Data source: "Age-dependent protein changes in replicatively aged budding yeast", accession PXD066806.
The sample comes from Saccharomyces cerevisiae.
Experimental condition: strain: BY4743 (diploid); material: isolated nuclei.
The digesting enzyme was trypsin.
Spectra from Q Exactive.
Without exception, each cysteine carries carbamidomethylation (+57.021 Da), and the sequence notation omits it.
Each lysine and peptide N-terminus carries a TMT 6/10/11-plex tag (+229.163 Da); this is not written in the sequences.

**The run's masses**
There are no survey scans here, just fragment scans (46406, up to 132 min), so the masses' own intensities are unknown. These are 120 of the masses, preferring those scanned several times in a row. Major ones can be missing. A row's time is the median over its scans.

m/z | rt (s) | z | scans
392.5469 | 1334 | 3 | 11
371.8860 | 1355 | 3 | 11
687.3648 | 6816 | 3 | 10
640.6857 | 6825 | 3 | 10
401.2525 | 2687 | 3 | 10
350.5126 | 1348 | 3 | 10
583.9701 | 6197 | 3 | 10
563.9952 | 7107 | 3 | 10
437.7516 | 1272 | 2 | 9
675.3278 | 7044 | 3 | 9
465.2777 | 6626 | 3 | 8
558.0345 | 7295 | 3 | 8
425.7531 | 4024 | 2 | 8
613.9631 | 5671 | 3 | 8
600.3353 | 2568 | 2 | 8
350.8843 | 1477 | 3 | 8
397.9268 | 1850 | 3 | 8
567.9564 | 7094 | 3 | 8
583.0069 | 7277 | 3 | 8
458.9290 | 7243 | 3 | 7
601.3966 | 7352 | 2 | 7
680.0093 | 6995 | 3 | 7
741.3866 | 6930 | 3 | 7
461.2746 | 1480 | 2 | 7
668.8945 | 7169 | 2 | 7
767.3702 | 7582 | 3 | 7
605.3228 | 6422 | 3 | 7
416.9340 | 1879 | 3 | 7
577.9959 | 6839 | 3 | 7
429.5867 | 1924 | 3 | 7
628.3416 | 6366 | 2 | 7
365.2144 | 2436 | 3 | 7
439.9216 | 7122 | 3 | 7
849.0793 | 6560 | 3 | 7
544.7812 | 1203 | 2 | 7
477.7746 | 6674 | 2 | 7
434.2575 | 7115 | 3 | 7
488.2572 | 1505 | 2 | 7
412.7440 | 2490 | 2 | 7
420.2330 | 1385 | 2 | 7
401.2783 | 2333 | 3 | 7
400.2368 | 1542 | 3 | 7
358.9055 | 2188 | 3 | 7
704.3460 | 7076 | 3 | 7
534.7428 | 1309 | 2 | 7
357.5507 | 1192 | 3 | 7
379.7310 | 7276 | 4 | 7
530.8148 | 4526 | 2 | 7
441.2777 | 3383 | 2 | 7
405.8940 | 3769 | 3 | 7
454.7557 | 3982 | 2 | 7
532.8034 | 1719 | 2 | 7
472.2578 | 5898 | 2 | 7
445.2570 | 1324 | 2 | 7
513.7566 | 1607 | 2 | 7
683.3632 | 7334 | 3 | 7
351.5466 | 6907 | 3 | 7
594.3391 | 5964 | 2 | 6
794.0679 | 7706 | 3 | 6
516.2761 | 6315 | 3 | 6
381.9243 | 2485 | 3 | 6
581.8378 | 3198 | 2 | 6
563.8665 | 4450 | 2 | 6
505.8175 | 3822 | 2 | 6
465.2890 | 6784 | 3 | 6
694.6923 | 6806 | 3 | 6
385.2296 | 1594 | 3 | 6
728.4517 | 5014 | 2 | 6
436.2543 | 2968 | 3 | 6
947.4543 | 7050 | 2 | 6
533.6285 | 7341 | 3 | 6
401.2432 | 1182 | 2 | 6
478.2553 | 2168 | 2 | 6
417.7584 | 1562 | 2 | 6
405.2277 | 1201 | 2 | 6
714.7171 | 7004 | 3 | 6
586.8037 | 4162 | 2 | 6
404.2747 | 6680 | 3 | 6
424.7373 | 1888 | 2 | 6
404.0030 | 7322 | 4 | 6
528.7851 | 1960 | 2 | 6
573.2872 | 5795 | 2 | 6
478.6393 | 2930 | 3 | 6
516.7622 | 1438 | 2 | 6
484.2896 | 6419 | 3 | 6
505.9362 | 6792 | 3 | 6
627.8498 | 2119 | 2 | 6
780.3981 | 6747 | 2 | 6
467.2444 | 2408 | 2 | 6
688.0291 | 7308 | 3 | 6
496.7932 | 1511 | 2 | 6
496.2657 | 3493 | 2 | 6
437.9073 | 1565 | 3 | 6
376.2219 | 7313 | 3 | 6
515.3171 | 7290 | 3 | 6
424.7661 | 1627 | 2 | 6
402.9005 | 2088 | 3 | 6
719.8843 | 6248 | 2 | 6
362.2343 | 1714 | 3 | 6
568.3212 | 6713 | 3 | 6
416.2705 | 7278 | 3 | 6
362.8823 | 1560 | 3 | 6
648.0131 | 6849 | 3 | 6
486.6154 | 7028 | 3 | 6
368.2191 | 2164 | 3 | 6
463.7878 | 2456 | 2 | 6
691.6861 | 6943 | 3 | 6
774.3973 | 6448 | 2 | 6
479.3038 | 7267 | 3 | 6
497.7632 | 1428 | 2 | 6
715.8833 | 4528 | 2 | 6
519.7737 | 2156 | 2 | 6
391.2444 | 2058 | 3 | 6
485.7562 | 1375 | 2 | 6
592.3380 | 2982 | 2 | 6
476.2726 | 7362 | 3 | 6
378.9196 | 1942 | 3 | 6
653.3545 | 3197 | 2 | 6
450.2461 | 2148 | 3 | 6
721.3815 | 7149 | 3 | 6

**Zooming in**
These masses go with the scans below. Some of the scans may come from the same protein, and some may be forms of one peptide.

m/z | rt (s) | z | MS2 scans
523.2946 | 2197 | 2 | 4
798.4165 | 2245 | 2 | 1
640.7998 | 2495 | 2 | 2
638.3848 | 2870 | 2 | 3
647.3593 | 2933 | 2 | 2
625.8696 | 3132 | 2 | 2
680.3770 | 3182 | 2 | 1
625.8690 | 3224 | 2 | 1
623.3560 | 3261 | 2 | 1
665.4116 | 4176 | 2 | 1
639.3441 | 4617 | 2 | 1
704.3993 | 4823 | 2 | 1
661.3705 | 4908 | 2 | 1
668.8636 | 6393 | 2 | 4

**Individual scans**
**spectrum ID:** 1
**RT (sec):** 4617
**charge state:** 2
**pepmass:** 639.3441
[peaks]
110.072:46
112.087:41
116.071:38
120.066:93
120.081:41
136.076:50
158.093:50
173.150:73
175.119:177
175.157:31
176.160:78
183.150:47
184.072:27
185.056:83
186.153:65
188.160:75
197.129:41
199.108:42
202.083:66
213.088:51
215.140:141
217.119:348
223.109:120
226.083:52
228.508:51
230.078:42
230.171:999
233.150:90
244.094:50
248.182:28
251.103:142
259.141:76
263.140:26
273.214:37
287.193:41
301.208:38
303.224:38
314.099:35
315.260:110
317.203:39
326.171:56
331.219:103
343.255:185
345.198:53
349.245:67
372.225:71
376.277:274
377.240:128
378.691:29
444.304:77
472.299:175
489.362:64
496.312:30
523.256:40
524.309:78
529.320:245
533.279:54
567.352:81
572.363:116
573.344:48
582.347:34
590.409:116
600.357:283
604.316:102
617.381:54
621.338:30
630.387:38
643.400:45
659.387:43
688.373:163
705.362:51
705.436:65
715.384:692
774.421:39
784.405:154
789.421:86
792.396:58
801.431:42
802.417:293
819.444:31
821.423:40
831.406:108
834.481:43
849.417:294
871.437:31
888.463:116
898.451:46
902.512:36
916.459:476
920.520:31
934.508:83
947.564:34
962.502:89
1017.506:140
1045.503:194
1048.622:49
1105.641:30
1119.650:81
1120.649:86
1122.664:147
Candidate peptides: {"DTSATSGIVPT": 0.90}
Source protein: TATA-box-binding protein (SPT15, P13393)
Ion assignments: [(120.066, "y1"), (199.108, "y2-H2O"), (217.119, "y2"), (230.171, "whole tag"), (317.203, "a1"), (345.198, "b1"), (533.279, "b3"), (604.316, "b4"), (705.362, "b5"), (792.396, "b6"), (821.423, "a7"), (831.406, "b7-H2O"), (849.417, "b7"), (934.508, "a8"), (962.502, "b8")]

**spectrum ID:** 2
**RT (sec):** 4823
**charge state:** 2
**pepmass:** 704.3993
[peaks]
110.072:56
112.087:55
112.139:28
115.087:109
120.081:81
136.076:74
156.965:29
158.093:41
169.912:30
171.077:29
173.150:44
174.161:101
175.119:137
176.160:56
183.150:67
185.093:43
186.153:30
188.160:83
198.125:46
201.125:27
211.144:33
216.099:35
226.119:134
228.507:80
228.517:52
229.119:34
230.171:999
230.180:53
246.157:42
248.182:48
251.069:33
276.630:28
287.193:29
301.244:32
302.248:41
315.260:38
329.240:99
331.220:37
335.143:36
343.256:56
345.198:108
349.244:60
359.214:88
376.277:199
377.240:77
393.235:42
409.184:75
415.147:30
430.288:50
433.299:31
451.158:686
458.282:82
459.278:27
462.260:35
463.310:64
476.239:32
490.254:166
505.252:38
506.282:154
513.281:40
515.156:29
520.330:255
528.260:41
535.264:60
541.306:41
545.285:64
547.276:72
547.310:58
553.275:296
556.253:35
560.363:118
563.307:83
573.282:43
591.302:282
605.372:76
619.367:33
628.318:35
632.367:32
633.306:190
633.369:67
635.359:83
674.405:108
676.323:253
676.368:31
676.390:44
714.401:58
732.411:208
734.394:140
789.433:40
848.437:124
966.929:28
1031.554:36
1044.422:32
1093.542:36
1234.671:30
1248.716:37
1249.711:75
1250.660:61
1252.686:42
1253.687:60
Candidate peptides: {"FEIDNPSK": 0.90}
Source protein: Uncharacterized protein YOL098C (YOL098C, Q12496)
Ion assignments: [(120.081, "immonium F"), (230.171, "whole tag"), (349.244, "a1"), (376.277, "y1"), (377.240, "b1"), (463.310, "y2"), (506.282, "b2"), (560.363, "y3"), (619.367, "b3"), (674.405, "y4"), (734.394, "b4"), (789.433, "y5"), (848.437, "b5"), (1031.554, "y7")]

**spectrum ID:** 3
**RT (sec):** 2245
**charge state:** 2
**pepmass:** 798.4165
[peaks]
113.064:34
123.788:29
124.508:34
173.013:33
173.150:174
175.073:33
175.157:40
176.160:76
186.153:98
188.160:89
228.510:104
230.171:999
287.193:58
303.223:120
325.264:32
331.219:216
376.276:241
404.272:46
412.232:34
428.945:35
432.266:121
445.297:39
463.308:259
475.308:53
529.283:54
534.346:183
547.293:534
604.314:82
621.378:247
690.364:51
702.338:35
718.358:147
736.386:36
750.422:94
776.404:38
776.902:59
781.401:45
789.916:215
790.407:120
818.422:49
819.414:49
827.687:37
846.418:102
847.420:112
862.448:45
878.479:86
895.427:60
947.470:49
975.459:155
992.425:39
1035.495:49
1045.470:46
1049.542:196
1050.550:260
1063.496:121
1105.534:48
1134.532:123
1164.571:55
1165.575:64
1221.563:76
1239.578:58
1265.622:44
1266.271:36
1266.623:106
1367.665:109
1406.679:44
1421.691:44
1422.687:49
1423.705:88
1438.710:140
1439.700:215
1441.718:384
Candidate peptides: {"TTDGNQESASK": 0.99}
Source protein: LETM1 domain-containing protein YLH47, mitochondrial (YLH47, Q06493)
Ion assignments: [(230.171, "whole tag"), (303.223, "a1"), (331.219, "b1"), (376.276, "y1"), (404.272, "a2"), (432.266, "b2"), (445.297, "y2-H2O"), (463.308, "y2"), (529.283, "b3-H2O"), (534.346, "y3"), (547.293, "b3"), (604.314, "b4"), (621.378, "y4"), (690.364, "a5"), (718.358, "b5"), (750.422, "y5"), (818.422, "a6"), (846.418, "b6"), (878.479, "y6"), (947.470, "a7"), (975.459, "b7"), (1045.470, "b8-NH3"), (1049.542, "y8"), (1164.571, "y9"), (1165.575, "y9 isotope"), (1265.622, "y10")]

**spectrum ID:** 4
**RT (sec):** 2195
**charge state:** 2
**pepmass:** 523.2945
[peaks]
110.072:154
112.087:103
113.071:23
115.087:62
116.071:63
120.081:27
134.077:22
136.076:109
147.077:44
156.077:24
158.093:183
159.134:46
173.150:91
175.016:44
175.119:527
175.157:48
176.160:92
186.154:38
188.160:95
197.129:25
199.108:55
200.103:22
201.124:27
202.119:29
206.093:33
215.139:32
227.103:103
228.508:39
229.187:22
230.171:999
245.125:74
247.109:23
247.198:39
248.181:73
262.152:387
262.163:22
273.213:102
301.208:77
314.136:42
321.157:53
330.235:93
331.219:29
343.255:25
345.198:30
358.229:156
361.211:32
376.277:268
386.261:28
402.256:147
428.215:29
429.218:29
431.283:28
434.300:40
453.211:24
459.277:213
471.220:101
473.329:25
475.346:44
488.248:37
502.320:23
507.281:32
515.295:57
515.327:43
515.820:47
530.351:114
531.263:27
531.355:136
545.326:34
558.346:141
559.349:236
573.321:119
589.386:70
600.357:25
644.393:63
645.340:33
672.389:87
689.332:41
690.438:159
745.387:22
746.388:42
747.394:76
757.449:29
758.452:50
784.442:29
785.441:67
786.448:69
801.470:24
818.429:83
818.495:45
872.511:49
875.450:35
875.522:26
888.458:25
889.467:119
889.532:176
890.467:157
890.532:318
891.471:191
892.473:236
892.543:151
Candidate peptides: {"ATGVPESR": 0.95}
Source protein: LETM1 domain-containing protein YLH47, mitochondrial (YLH47, Q06493)
Ion assignments: [(112.087, "immonium R-NH3"), (158.093, "y1-NH3"), (175.119, "y1"), (230.171, "whole tag"), (245.125, "y2-NH3"), (262.152, "y2"), (273.213, "a1"), (301.208, "b1"), (314.136, "internal PES"), (402.256, "b2"), (431.283, "a3"), (459.277, "b3"), (471.220, "y4-NH3"), (488.248, "y4"), (530.351, "a4"), (558.346, "b4"), (745.387, "y7"), (784.442, "b6")]

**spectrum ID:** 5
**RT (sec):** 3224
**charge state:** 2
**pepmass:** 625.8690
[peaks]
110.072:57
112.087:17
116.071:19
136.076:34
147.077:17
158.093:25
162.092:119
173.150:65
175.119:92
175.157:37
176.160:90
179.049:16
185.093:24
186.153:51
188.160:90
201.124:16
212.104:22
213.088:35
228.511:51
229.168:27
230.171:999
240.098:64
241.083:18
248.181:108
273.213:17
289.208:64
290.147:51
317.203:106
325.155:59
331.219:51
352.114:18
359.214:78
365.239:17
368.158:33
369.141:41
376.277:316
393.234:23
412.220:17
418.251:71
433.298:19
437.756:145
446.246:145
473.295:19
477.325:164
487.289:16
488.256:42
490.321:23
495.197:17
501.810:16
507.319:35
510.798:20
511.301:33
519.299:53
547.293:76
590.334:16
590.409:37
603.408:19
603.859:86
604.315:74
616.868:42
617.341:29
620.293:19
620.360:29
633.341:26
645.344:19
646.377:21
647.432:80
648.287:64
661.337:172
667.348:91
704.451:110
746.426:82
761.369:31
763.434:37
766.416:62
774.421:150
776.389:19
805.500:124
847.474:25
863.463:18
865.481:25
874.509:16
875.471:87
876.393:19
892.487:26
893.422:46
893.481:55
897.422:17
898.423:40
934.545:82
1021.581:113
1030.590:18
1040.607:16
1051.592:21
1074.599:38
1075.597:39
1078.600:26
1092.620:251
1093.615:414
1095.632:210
Candidate peptides: {"SETGGLTK": 0.99}
Source protein: Uncharacterized protein YOL098C (YOL098C, Q12496)
Ion assignments: [(230.171, "whole tag"), (289.208, "a1"), (317.203, "b1"), (376.277, "y1"), (418.251, "a2"), (446.246, "b2"), (477.325, "y2"), (519.299, "a3"), (547.293, "b3"), (590.409, "y3"), (604.315, "b4"), (616.868, "prec-H2O++"), (633.341, "a5"), (647.432, "y4"), (661.337, "b5"), (704.451, "y5"), (746.426, "a6"), (774.421, "b6"), (805.500, "y6"), (847.474, "a7"), (875.471, "b7"), (934.545, "y7")]

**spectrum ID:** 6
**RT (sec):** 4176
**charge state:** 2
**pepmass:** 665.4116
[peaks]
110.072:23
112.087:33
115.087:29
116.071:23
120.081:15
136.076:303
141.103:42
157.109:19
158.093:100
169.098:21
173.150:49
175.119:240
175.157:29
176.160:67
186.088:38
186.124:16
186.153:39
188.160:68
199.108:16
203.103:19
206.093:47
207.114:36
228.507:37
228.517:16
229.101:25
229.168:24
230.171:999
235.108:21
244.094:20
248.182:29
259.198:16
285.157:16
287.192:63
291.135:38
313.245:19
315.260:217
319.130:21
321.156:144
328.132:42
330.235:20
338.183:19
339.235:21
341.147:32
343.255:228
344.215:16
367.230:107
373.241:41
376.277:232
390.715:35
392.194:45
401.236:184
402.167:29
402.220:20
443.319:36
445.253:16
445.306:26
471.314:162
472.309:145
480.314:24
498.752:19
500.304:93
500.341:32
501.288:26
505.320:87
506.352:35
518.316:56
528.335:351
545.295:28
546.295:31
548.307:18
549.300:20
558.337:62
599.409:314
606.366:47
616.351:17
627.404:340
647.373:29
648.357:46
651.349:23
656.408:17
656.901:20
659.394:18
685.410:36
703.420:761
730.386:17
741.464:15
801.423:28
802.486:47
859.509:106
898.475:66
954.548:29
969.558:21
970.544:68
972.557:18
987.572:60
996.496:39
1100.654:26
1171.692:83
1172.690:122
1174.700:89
Candidate peptides: {"IQGVPTEK": 0.99}
Source protein: Uncharacterized protein YOL098C (YOL098C, Q12496)
Ion assignments: [(230.171, "whole tag"), (285.157, "internal QGV"), (315.260, "a1"), (343.255, "b1"), (376.277, "y1"), (443.319, "a2"), (471.314, "b2"), (500.341, "a3"), (505.320, "y2"), (528.335, "b3"), (599.409, "a4"), (606.366, "y3"), (627.404, "b4"), (656.408, "prec-H2O++"), (656.901, "prec-NH3++"), (685.410, "y4-H2O"), (703.420, "y4"), (802.486, "y5"), (859.509, "y6"), (954.548, "b7"), (969.558, "y7-H2O"), (970.544, "y7-NH3"), (987.572, "y7")]

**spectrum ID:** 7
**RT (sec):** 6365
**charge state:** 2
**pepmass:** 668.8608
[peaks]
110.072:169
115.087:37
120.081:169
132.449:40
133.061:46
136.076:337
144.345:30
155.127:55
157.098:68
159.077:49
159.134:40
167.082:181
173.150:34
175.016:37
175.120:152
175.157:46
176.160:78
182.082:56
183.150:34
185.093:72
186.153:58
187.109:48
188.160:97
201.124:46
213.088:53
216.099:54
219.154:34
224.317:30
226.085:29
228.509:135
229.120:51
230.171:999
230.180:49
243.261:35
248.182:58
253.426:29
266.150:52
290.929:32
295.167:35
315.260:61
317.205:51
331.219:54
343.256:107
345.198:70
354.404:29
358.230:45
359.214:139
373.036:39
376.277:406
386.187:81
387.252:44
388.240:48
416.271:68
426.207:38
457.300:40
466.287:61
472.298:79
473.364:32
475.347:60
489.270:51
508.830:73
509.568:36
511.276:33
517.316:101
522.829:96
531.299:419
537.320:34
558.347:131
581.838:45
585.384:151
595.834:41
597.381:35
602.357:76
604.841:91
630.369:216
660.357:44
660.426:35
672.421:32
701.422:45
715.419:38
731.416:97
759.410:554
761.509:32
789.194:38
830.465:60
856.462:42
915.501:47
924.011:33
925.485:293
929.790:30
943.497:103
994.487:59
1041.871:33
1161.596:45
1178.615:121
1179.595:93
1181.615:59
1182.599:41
Candidate peptides: {"SVDVEPSVLY": 0.99}
Source protein: LETM1 domain-containing protein YLH47, mitochondrial (YLH47, Q06493)
Ion assignments: [(136.076, "immonium Y"), (182.082, "y1"), (230.171, "whole tag"), (295.167, "y2"), (317.205, "b1"), (416.271, "b2"), (531.299, "b3"), (630.369, "b4"), (660.357, "prec-NH3++"), (731.416, "a5"), (759.410, "b5"), (856.462, "b6"), (915.501, "a7"), (925.485, "b7-H2O"), (943.497, "b7")]

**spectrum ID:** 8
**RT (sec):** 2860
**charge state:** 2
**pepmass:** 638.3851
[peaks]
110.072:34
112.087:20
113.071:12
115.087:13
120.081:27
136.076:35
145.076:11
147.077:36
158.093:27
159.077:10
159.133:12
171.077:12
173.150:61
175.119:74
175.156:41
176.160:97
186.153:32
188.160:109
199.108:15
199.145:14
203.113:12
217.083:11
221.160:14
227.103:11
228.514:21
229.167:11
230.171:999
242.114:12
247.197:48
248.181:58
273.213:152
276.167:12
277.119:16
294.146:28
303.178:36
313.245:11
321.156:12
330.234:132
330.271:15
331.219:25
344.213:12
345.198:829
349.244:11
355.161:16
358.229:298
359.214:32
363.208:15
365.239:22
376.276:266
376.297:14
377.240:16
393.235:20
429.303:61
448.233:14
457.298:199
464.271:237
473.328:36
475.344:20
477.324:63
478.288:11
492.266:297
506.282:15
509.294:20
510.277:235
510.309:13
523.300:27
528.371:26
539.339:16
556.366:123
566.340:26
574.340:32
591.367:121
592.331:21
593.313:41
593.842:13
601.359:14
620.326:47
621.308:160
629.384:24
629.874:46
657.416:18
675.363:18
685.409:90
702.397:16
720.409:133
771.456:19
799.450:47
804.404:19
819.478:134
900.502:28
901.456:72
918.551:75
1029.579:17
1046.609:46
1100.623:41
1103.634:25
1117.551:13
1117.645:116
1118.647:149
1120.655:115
Candidate peptides: {"QVVENTK": 0.99}
Source protein: Uncharacterized protein YOL098C (YOL098C, Q12496)
Ion assignments: [(230.171, "whole tag"), (330.234, "a1"), (358.229, "b1"), (376.276, "y1"), (429.303, "a2"), (457.298, "b2"), (477.324, "y2"), (528.371, "a3"), (539.339, "b3-NH3"), (556.366, "b3"), (574.340, "y3-NH3"), (591.367, "y3"), (629.384, "prec-H2O++"), (629.874, "prec-NH3++"), (657.416, "a4"), (685.409, "b4"), (702.397, "y4-H2O"), (720.409, "y4"), (771.456, "a5"), (799.450, "b5"), (819.478, "y5"), (900.502, "b6"), (918.551, "y6")]

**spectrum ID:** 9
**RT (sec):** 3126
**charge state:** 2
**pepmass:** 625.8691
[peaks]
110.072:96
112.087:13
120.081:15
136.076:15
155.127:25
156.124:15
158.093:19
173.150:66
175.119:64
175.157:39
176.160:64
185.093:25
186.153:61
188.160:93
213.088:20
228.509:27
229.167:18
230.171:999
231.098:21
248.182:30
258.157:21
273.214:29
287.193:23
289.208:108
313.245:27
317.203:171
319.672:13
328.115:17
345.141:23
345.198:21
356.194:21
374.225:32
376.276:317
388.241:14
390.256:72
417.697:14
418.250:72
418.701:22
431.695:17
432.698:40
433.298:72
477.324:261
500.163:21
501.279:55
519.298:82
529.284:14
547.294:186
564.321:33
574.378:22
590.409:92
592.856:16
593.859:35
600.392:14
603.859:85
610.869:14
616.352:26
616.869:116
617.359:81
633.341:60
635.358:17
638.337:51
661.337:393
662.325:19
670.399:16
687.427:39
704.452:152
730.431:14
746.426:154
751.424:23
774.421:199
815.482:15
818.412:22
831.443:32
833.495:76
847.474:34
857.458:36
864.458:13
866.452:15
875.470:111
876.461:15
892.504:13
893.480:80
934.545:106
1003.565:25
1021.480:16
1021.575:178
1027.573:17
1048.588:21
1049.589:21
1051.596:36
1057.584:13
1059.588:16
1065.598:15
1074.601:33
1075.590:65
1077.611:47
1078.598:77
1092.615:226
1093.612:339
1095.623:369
Candidate peptides: {"STEGGLTK": 0.55, "SETGGLTK": 0.20, "none of these": 0.25}
Ion assignments (best match): [(230.171, "whole tag"), (289.208, "a1"), (317.203, "b1"), (345.141, "internal TEGG"), (376.276, "y1"), (390.256, "a2"), (418.250, "b2"), (477.324, "y2"), (519.298, "a3"), (529.284, "b3-H2O"), (547.294, "b3"), (590.409, "y3"), (616.869, "prec-H2O++"), (617.359, "prec-NH3++"), (633.341, "a5"), (661.337, "b5"), (687.427, "y5-NH3"), (704.452, "y5"), (746.426, "a6"), (774.421, "b6"), (815.482, "y6-H2O"), (833.495, "y6"), (847.474, "a7"), (857.458, "b7-H2O"), (875.470, "b7"), (934.545, "y7")]

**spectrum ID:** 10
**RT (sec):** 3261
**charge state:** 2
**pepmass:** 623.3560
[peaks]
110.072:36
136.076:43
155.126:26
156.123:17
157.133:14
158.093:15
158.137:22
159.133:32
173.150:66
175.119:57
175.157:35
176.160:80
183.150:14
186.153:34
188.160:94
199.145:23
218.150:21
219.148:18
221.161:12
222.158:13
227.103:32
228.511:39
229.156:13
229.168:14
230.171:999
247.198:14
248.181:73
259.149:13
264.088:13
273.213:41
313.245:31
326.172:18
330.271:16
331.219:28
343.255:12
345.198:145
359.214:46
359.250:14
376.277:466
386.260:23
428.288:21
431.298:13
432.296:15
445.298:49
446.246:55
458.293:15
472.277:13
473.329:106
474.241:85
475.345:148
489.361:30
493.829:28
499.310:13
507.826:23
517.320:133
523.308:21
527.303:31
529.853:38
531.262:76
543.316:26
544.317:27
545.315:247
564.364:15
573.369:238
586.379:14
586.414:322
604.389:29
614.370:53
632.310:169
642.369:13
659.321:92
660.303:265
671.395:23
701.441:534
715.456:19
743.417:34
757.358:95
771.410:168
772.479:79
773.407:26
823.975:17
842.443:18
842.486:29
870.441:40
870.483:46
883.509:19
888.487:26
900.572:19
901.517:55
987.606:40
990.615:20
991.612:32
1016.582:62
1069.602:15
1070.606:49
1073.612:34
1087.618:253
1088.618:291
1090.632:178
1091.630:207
Candidate peptides: {"DEGEPIK": 0.99}
Source protein: 26S proteasome regulatory subunit RPN1 (RPN1, P38764)
Ion assignments: [(230.171, "whole tag"), (345.198, "b1"), (359.250, "y1-NH3"), (376.277, "y1"), (446.246, "a2"), (474.241, "b2"), (489.361, "y2"), (531.262, "b3"), (586.414, "y3"), (632.310, "a4"), (660.303, "b4"), (715.456, "y4"), (757.358, "b5"), (772.479, "y5"), (842.443, "a6"), (870.441, "b6"), (883.509, "y6-H2O"), (901.517, "y6")]

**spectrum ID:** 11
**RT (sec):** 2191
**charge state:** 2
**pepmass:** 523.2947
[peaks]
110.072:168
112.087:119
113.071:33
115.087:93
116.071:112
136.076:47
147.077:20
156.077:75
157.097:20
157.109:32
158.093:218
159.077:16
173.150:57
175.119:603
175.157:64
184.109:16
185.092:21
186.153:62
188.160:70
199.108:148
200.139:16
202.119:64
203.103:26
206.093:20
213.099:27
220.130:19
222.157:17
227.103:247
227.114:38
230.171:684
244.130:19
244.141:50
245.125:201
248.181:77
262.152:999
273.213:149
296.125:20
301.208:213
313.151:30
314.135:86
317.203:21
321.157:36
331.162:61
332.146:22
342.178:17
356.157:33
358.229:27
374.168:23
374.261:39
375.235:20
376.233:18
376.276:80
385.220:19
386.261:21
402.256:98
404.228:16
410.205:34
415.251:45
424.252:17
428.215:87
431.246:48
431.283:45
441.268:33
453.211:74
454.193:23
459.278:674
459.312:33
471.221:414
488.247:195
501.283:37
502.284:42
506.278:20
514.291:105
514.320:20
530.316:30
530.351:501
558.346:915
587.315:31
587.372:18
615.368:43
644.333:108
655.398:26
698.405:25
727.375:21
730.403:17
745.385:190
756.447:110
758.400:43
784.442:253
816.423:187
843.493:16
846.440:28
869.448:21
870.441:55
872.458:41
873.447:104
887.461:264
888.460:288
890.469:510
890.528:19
Same precursor as scan 4 and at about the same time. Shared peaks include scan 4's b2, b3, b4, b6, y1, y2, y4 and y7.
Candidate peptides: {"ATGVPESR": 0.99}
Source protein: LETM1 domain-containing protein YLH47, mitochondrial (YLH47, Q06493)
Ion assignments: [(112.087, "immonium R-NH3"), (157.097, "internal GV"), (157.109, "y1-H2O"), (158.093, "y1-NH3"), (159.077, "internal TG"), (175.119, "y1"), (199.108, "internal PE-CO"), (227.103, "internal PE"), (230.171, "whole tag"), (244.141, "y2-H2O"), (245.125, "y2-NH3"), (262.152, "y2"), (273.213, "a1"), (296.125, "internal PES-H2O"), (301.208, "b1"), (314.135, "internal PES"), (374.168, "y3-NH3"), (374.261, "a2"), (402.256, "b2"), (431.283, "a3"), (441.268, "b3-H2O"), (459.278, "b3"), (471.221, "y4-NH3"), (488.247, "y4"), (514.291, "prec-H2O++"), (530.351, "a4"), (558.346, "b4"), (587.315, "y5"), (644.333, "y6"), (655.398, "b5"), (727.375, "y7-H2O"), (745.385, "y7"), (756.447, "a6"), (784.442, "b6")]

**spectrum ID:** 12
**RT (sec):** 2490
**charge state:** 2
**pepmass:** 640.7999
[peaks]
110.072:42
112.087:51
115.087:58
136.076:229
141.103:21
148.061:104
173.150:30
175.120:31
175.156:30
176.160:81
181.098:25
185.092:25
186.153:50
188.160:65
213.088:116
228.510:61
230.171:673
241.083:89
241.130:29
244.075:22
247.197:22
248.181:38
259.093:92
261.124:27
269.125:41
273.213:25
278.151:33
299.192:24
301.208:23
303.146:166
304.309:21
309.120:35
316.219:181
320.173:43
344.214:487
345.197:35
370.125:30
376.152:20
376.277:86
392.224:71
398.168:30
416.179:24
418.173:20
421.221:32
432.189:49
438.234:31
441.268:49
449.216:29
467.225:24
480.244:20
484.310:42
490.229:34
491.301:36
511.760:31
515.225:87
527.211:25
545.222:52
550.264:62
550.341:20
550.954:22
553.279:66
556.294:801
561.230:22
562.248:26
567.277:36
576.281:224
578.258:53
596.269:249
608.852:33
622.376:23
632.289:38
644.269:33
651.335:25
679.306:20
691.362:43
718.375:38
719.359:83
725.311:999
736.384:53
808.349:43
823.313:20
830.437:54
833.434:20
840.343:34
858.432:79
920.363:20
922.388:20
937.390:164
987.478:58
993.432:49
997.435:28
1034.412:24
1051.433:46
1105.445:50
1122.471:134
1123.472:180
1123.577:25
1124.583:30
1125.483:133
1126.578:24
Candidate peptides: {"NPDYREEE": 0.99}
Source protein: 26S proteasome regulatory subunit RPN1 (RPN1, P38764)
Ion assignments: [(112.087, "immonium R-NH3"), (136.076, "immonium Y"), (148.061, "y1"), (185.092, "internal PD-CO"), (213.088, "internal PD"), (230.171, "whole tag"), (259.093, "y2-H2O"), (316.219, "a1"), (320.173, "internal YR"), (344.214, "b1"), (376.152, "internal PDY"), (438.234, "b5++"), (441.268, "b2"), (449.216, "internal YRE"), (545.222, "y4-NH3"), (556.294, "b3"), (562.248, "y4"), (567.277, "b7++"), (578.258, "internal YREE"), (632.289, "prec-NH3++"), (691.362, "a4"), (719.359, "b4"), (725.311, "y5"), (823.313, "y6-NH3"), (840.343, "y6"), (858.432, "b5-NH3"), (920.363, "y7-NH3"), (937.390, "y7"), (987.478, "b6-NH3")]

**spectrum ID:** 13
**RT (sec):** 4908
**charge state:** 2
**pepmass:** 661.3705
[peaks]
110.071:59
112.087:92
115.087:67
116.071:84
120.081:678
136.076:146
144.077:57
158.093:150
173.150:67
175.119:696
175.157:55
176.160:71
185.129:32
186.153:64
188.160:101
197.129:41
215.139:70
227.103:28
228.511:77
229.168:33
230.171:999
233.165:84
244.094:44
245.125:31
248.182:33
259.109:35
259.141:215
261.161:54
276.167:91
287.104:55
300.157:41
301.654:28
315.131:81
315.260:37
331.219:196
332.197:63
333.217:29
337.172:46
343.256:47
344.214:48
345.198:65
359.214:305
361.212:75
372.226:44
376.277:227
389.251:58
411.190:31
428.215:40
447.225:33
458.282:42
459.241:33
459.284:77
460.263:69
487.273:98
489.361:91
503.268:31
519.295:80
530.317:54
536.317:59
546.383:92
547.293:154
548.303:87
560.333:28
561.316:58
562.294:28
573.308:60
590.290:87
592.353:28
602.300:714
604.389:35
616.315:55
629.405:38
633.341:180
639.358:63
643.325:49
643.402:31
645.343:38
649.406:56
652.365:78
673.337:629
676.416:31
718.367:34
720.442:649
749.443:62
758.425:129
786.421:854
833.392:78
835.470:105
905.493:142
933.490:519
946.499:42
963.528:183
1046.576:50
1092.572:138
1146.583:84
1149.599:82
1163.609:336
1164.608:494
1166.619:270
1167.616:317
Candidate peptides: {"EQDALFITR": 0.99}
Source protein: 26S proteasome regulatory subunit RPN1 (RPN1, P38764)
Ion assignments: [(112.087, "immonium R-NH3"), (120.081, "immonium F"), (158.093, "y1-NH3"), (175.119, "y1"), (185.129, "internal AL"), (197.129, "internal IT-H2O"), (215.139, "internal IT"), (230.171, "whole tag"), (233.165, "internal LF-CO"), (244.094, "internal QD"), (259.141, "y2-NH3"), (261.161, "internal LF"), (276.167, "y2"), (300.157, "internal DAL"), (315.131, "internal QDA"), (331.219, "a1"), (332.197, "internal ALF"), (359.214, "b1"), (372.226, "y3-NH3"), (389.251, "y3"), (428.215, "internal QDAL"), (447.225, "internal DALF"), (487.273, "b2"), (519.295, "y4-NH3"), (536.317, "y4"), (602.300, "b3"), (645.343, "a4"), (649.406, "y5"), (652.365, "prec-H2O++"), (673.337, "b4"), (720.442, "y6"), (758.425, "a5"), (786.421, "b5"), (835.470, "y7"), (905.493, "a6"), (933.490, "b6"), (946.499, "y8-NH3"), (963.528, "y8"), (1046.576, "b7")]

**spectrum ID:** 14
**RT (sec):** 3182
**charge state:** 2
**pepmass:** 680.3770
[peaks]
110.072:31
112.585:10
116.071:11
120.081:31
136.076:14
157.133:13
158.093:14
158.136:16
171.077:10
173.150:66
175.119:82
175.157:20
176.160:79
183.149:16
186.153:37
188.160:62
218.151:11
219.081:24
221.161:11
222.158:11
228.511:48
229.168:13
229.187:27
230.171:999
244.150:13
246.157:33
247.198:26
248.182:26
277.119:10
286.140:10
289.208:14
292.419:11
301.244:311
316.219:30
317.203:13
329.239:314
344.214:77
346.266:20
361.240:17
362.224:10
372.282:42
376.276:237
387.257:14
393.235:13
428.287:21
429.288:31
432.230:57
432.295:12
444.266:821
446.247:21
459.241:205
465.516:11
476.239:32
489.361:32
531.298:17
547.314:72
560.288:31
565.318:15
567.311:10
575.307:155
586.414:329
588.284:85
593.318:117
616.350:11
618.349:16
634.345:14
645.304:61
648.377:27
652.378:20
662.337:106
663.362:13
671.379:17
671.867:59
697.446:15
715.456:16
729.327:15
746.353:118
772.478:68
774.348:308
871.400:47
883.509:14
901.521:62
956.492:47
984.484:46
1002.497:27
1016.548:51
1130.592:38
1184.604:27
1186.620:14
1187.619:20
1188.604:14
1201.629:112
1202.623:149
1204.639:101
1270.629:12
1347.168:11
Compared with scan 10, this peptide measures about 114.04 Da heavier. Recurring here: scan 10's y1, y2, y3, y4, y5 and y6. Shifted by that mass: scan 10's b1 to 459.241 (b2 here), b2 to 588.284 (b3 here), b3 to 645.304 (b4 here), b4 to 774.348 (b5 here), b5 to 871.400 (b6 here).
Candidate peptides: {"NDEGEPIK": 0.99}
Source protein: 26S proteasome regulatory subunit RPN1 (RPN1, P38764)
Ion assignments: [(230.171, "whole tag"), (316.219, "a1"), (344.214, "b1"), (376.276, "y1"), (459.241, "b2"), (489.361, "y2"), (560.288, "a3"), (586.414, "y3"), (588.284, "b3"), (645.304, "b4"), (671.379, "prec-H2O++"), (671.867, "prec-NH3++"), (697.446, "y4-H2O"), (715.456, "y4"), (746.353, "a5"), (772.478, "y5"), (774.348, "b5"), (871.400, "b6"), (883.509, "y6-H2O"), (901.521, "y6"), (956.492, "a7"), (984.484, "b7"), (1016.548, "y7")]

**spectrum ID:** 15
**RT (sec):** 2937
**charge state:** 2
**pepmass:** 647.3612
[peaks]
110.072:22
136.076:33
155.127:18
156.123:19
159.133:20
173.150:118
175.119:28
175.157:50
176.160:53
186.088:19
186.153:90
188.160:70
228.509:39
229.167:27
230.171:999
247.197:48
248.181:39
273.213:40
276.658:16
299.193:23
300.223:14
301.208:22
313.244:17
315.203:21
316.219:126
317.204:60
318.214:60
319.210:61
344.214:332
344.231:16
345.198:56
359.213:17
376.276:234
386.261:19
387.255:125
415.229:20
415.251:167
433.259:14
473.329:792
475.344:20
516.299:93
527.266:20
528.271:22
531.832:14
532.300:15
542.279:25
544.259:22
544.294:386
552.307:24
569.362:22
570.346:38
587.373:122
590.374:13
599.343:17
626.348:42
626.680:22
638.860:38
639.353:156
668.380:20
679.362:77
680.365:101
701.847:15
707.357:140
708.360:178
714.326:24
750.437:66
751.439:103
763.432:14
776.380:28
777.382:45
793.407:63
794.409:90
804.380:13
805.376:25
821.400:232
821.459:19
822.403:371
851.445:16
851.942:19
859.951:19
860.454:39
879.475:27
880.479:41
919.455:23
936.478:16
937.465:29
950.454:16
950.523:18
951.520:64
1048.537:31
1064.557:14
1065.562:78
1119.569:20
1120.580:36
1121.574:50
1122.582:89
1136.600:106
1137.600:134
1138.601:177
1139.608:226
Candidate peptides: {"NAEYNPK": 0.99}
Source protein: TATA-box-binding protein (SPT15, P13393)
Ion assignments: [(136.076, "immonium Y"), (230.171, "whole tag"), (316.219, "a1"), (344.214, "b1"), (376.276, "y1"), (387.255, "a2"), (415.251, "b2"), (473.329, "y2"), (516.299, "a3"), (527.266, "b3-NH3"), (544.294, "b3"), (569.362, "y3-H2O"), (570.346, "y3-NH3"), (587.373, "y3"), (679.362, "a4"), (707.357, "b4"), (750.437, "y4"), (793.407, "a5"), (804.380, "b5-NH3"), (821.400, "b5"), (879.475, "y5"), (950.523, "y6")]

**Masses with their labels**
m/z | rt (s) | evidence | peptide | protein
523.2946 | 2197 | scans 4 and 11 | ATGVPESR | YLH47
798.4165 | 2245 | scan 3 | TTDGNQESASK | YLH47
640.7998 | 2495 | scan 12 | NPDYREEE | RPN1
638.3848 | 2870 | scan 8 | QVVENTK | YOL098C
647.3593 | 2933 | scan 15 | NAEYNPK | SPT15
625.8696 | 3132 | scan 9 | STEGGLTK (uncertain) | -
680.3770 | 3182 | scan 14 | NDEGEPIK | RPN1
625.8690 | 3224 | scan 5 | SETGGLTK | YOL098C
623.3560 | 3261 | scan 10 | DEGEPIK | RPN1
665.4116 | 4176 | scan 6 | IQGVPTEK | YOL098C
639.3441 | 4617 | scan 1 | DTSATSGIVPT | SPT15
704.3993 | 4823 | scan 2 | FEIDNPSK | YOL098C
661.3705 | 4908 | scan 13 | EQDALFITR | RPN1
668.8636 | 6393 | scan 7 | SVDVEPSVLY | YLH47

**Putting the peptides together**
- Scans 1 and 15: 2 peptides of TATA-box-binding protein (SPT15, P13393). These scans cover residues 56-66 and 91-97 of its 240 residues.
- Scans 2, 5, 6 and 8: 4 peptides of Uncharacterized protein YOL098C (YOL098C, Q12496). These scans cover residues 182-189, 345-352, 376-382 and 510-517 of its 1037 residues.
- Scans 3, 4, 7 and 11: 3 peptides of LETM1 domain-containing protein YLH47, mitochondrial (YLH47, Q06493). These scans cover residues 59-69, 221-228 and 312-321 of its 454 residues.
- Scans 10, 12, 13 and 14: 4 peptides of 26S proteasome regulatory subunit RPN1 (RPN1, P38764). These scans cover residues 841-849, 917-924 and 986-993 of its 993 residues.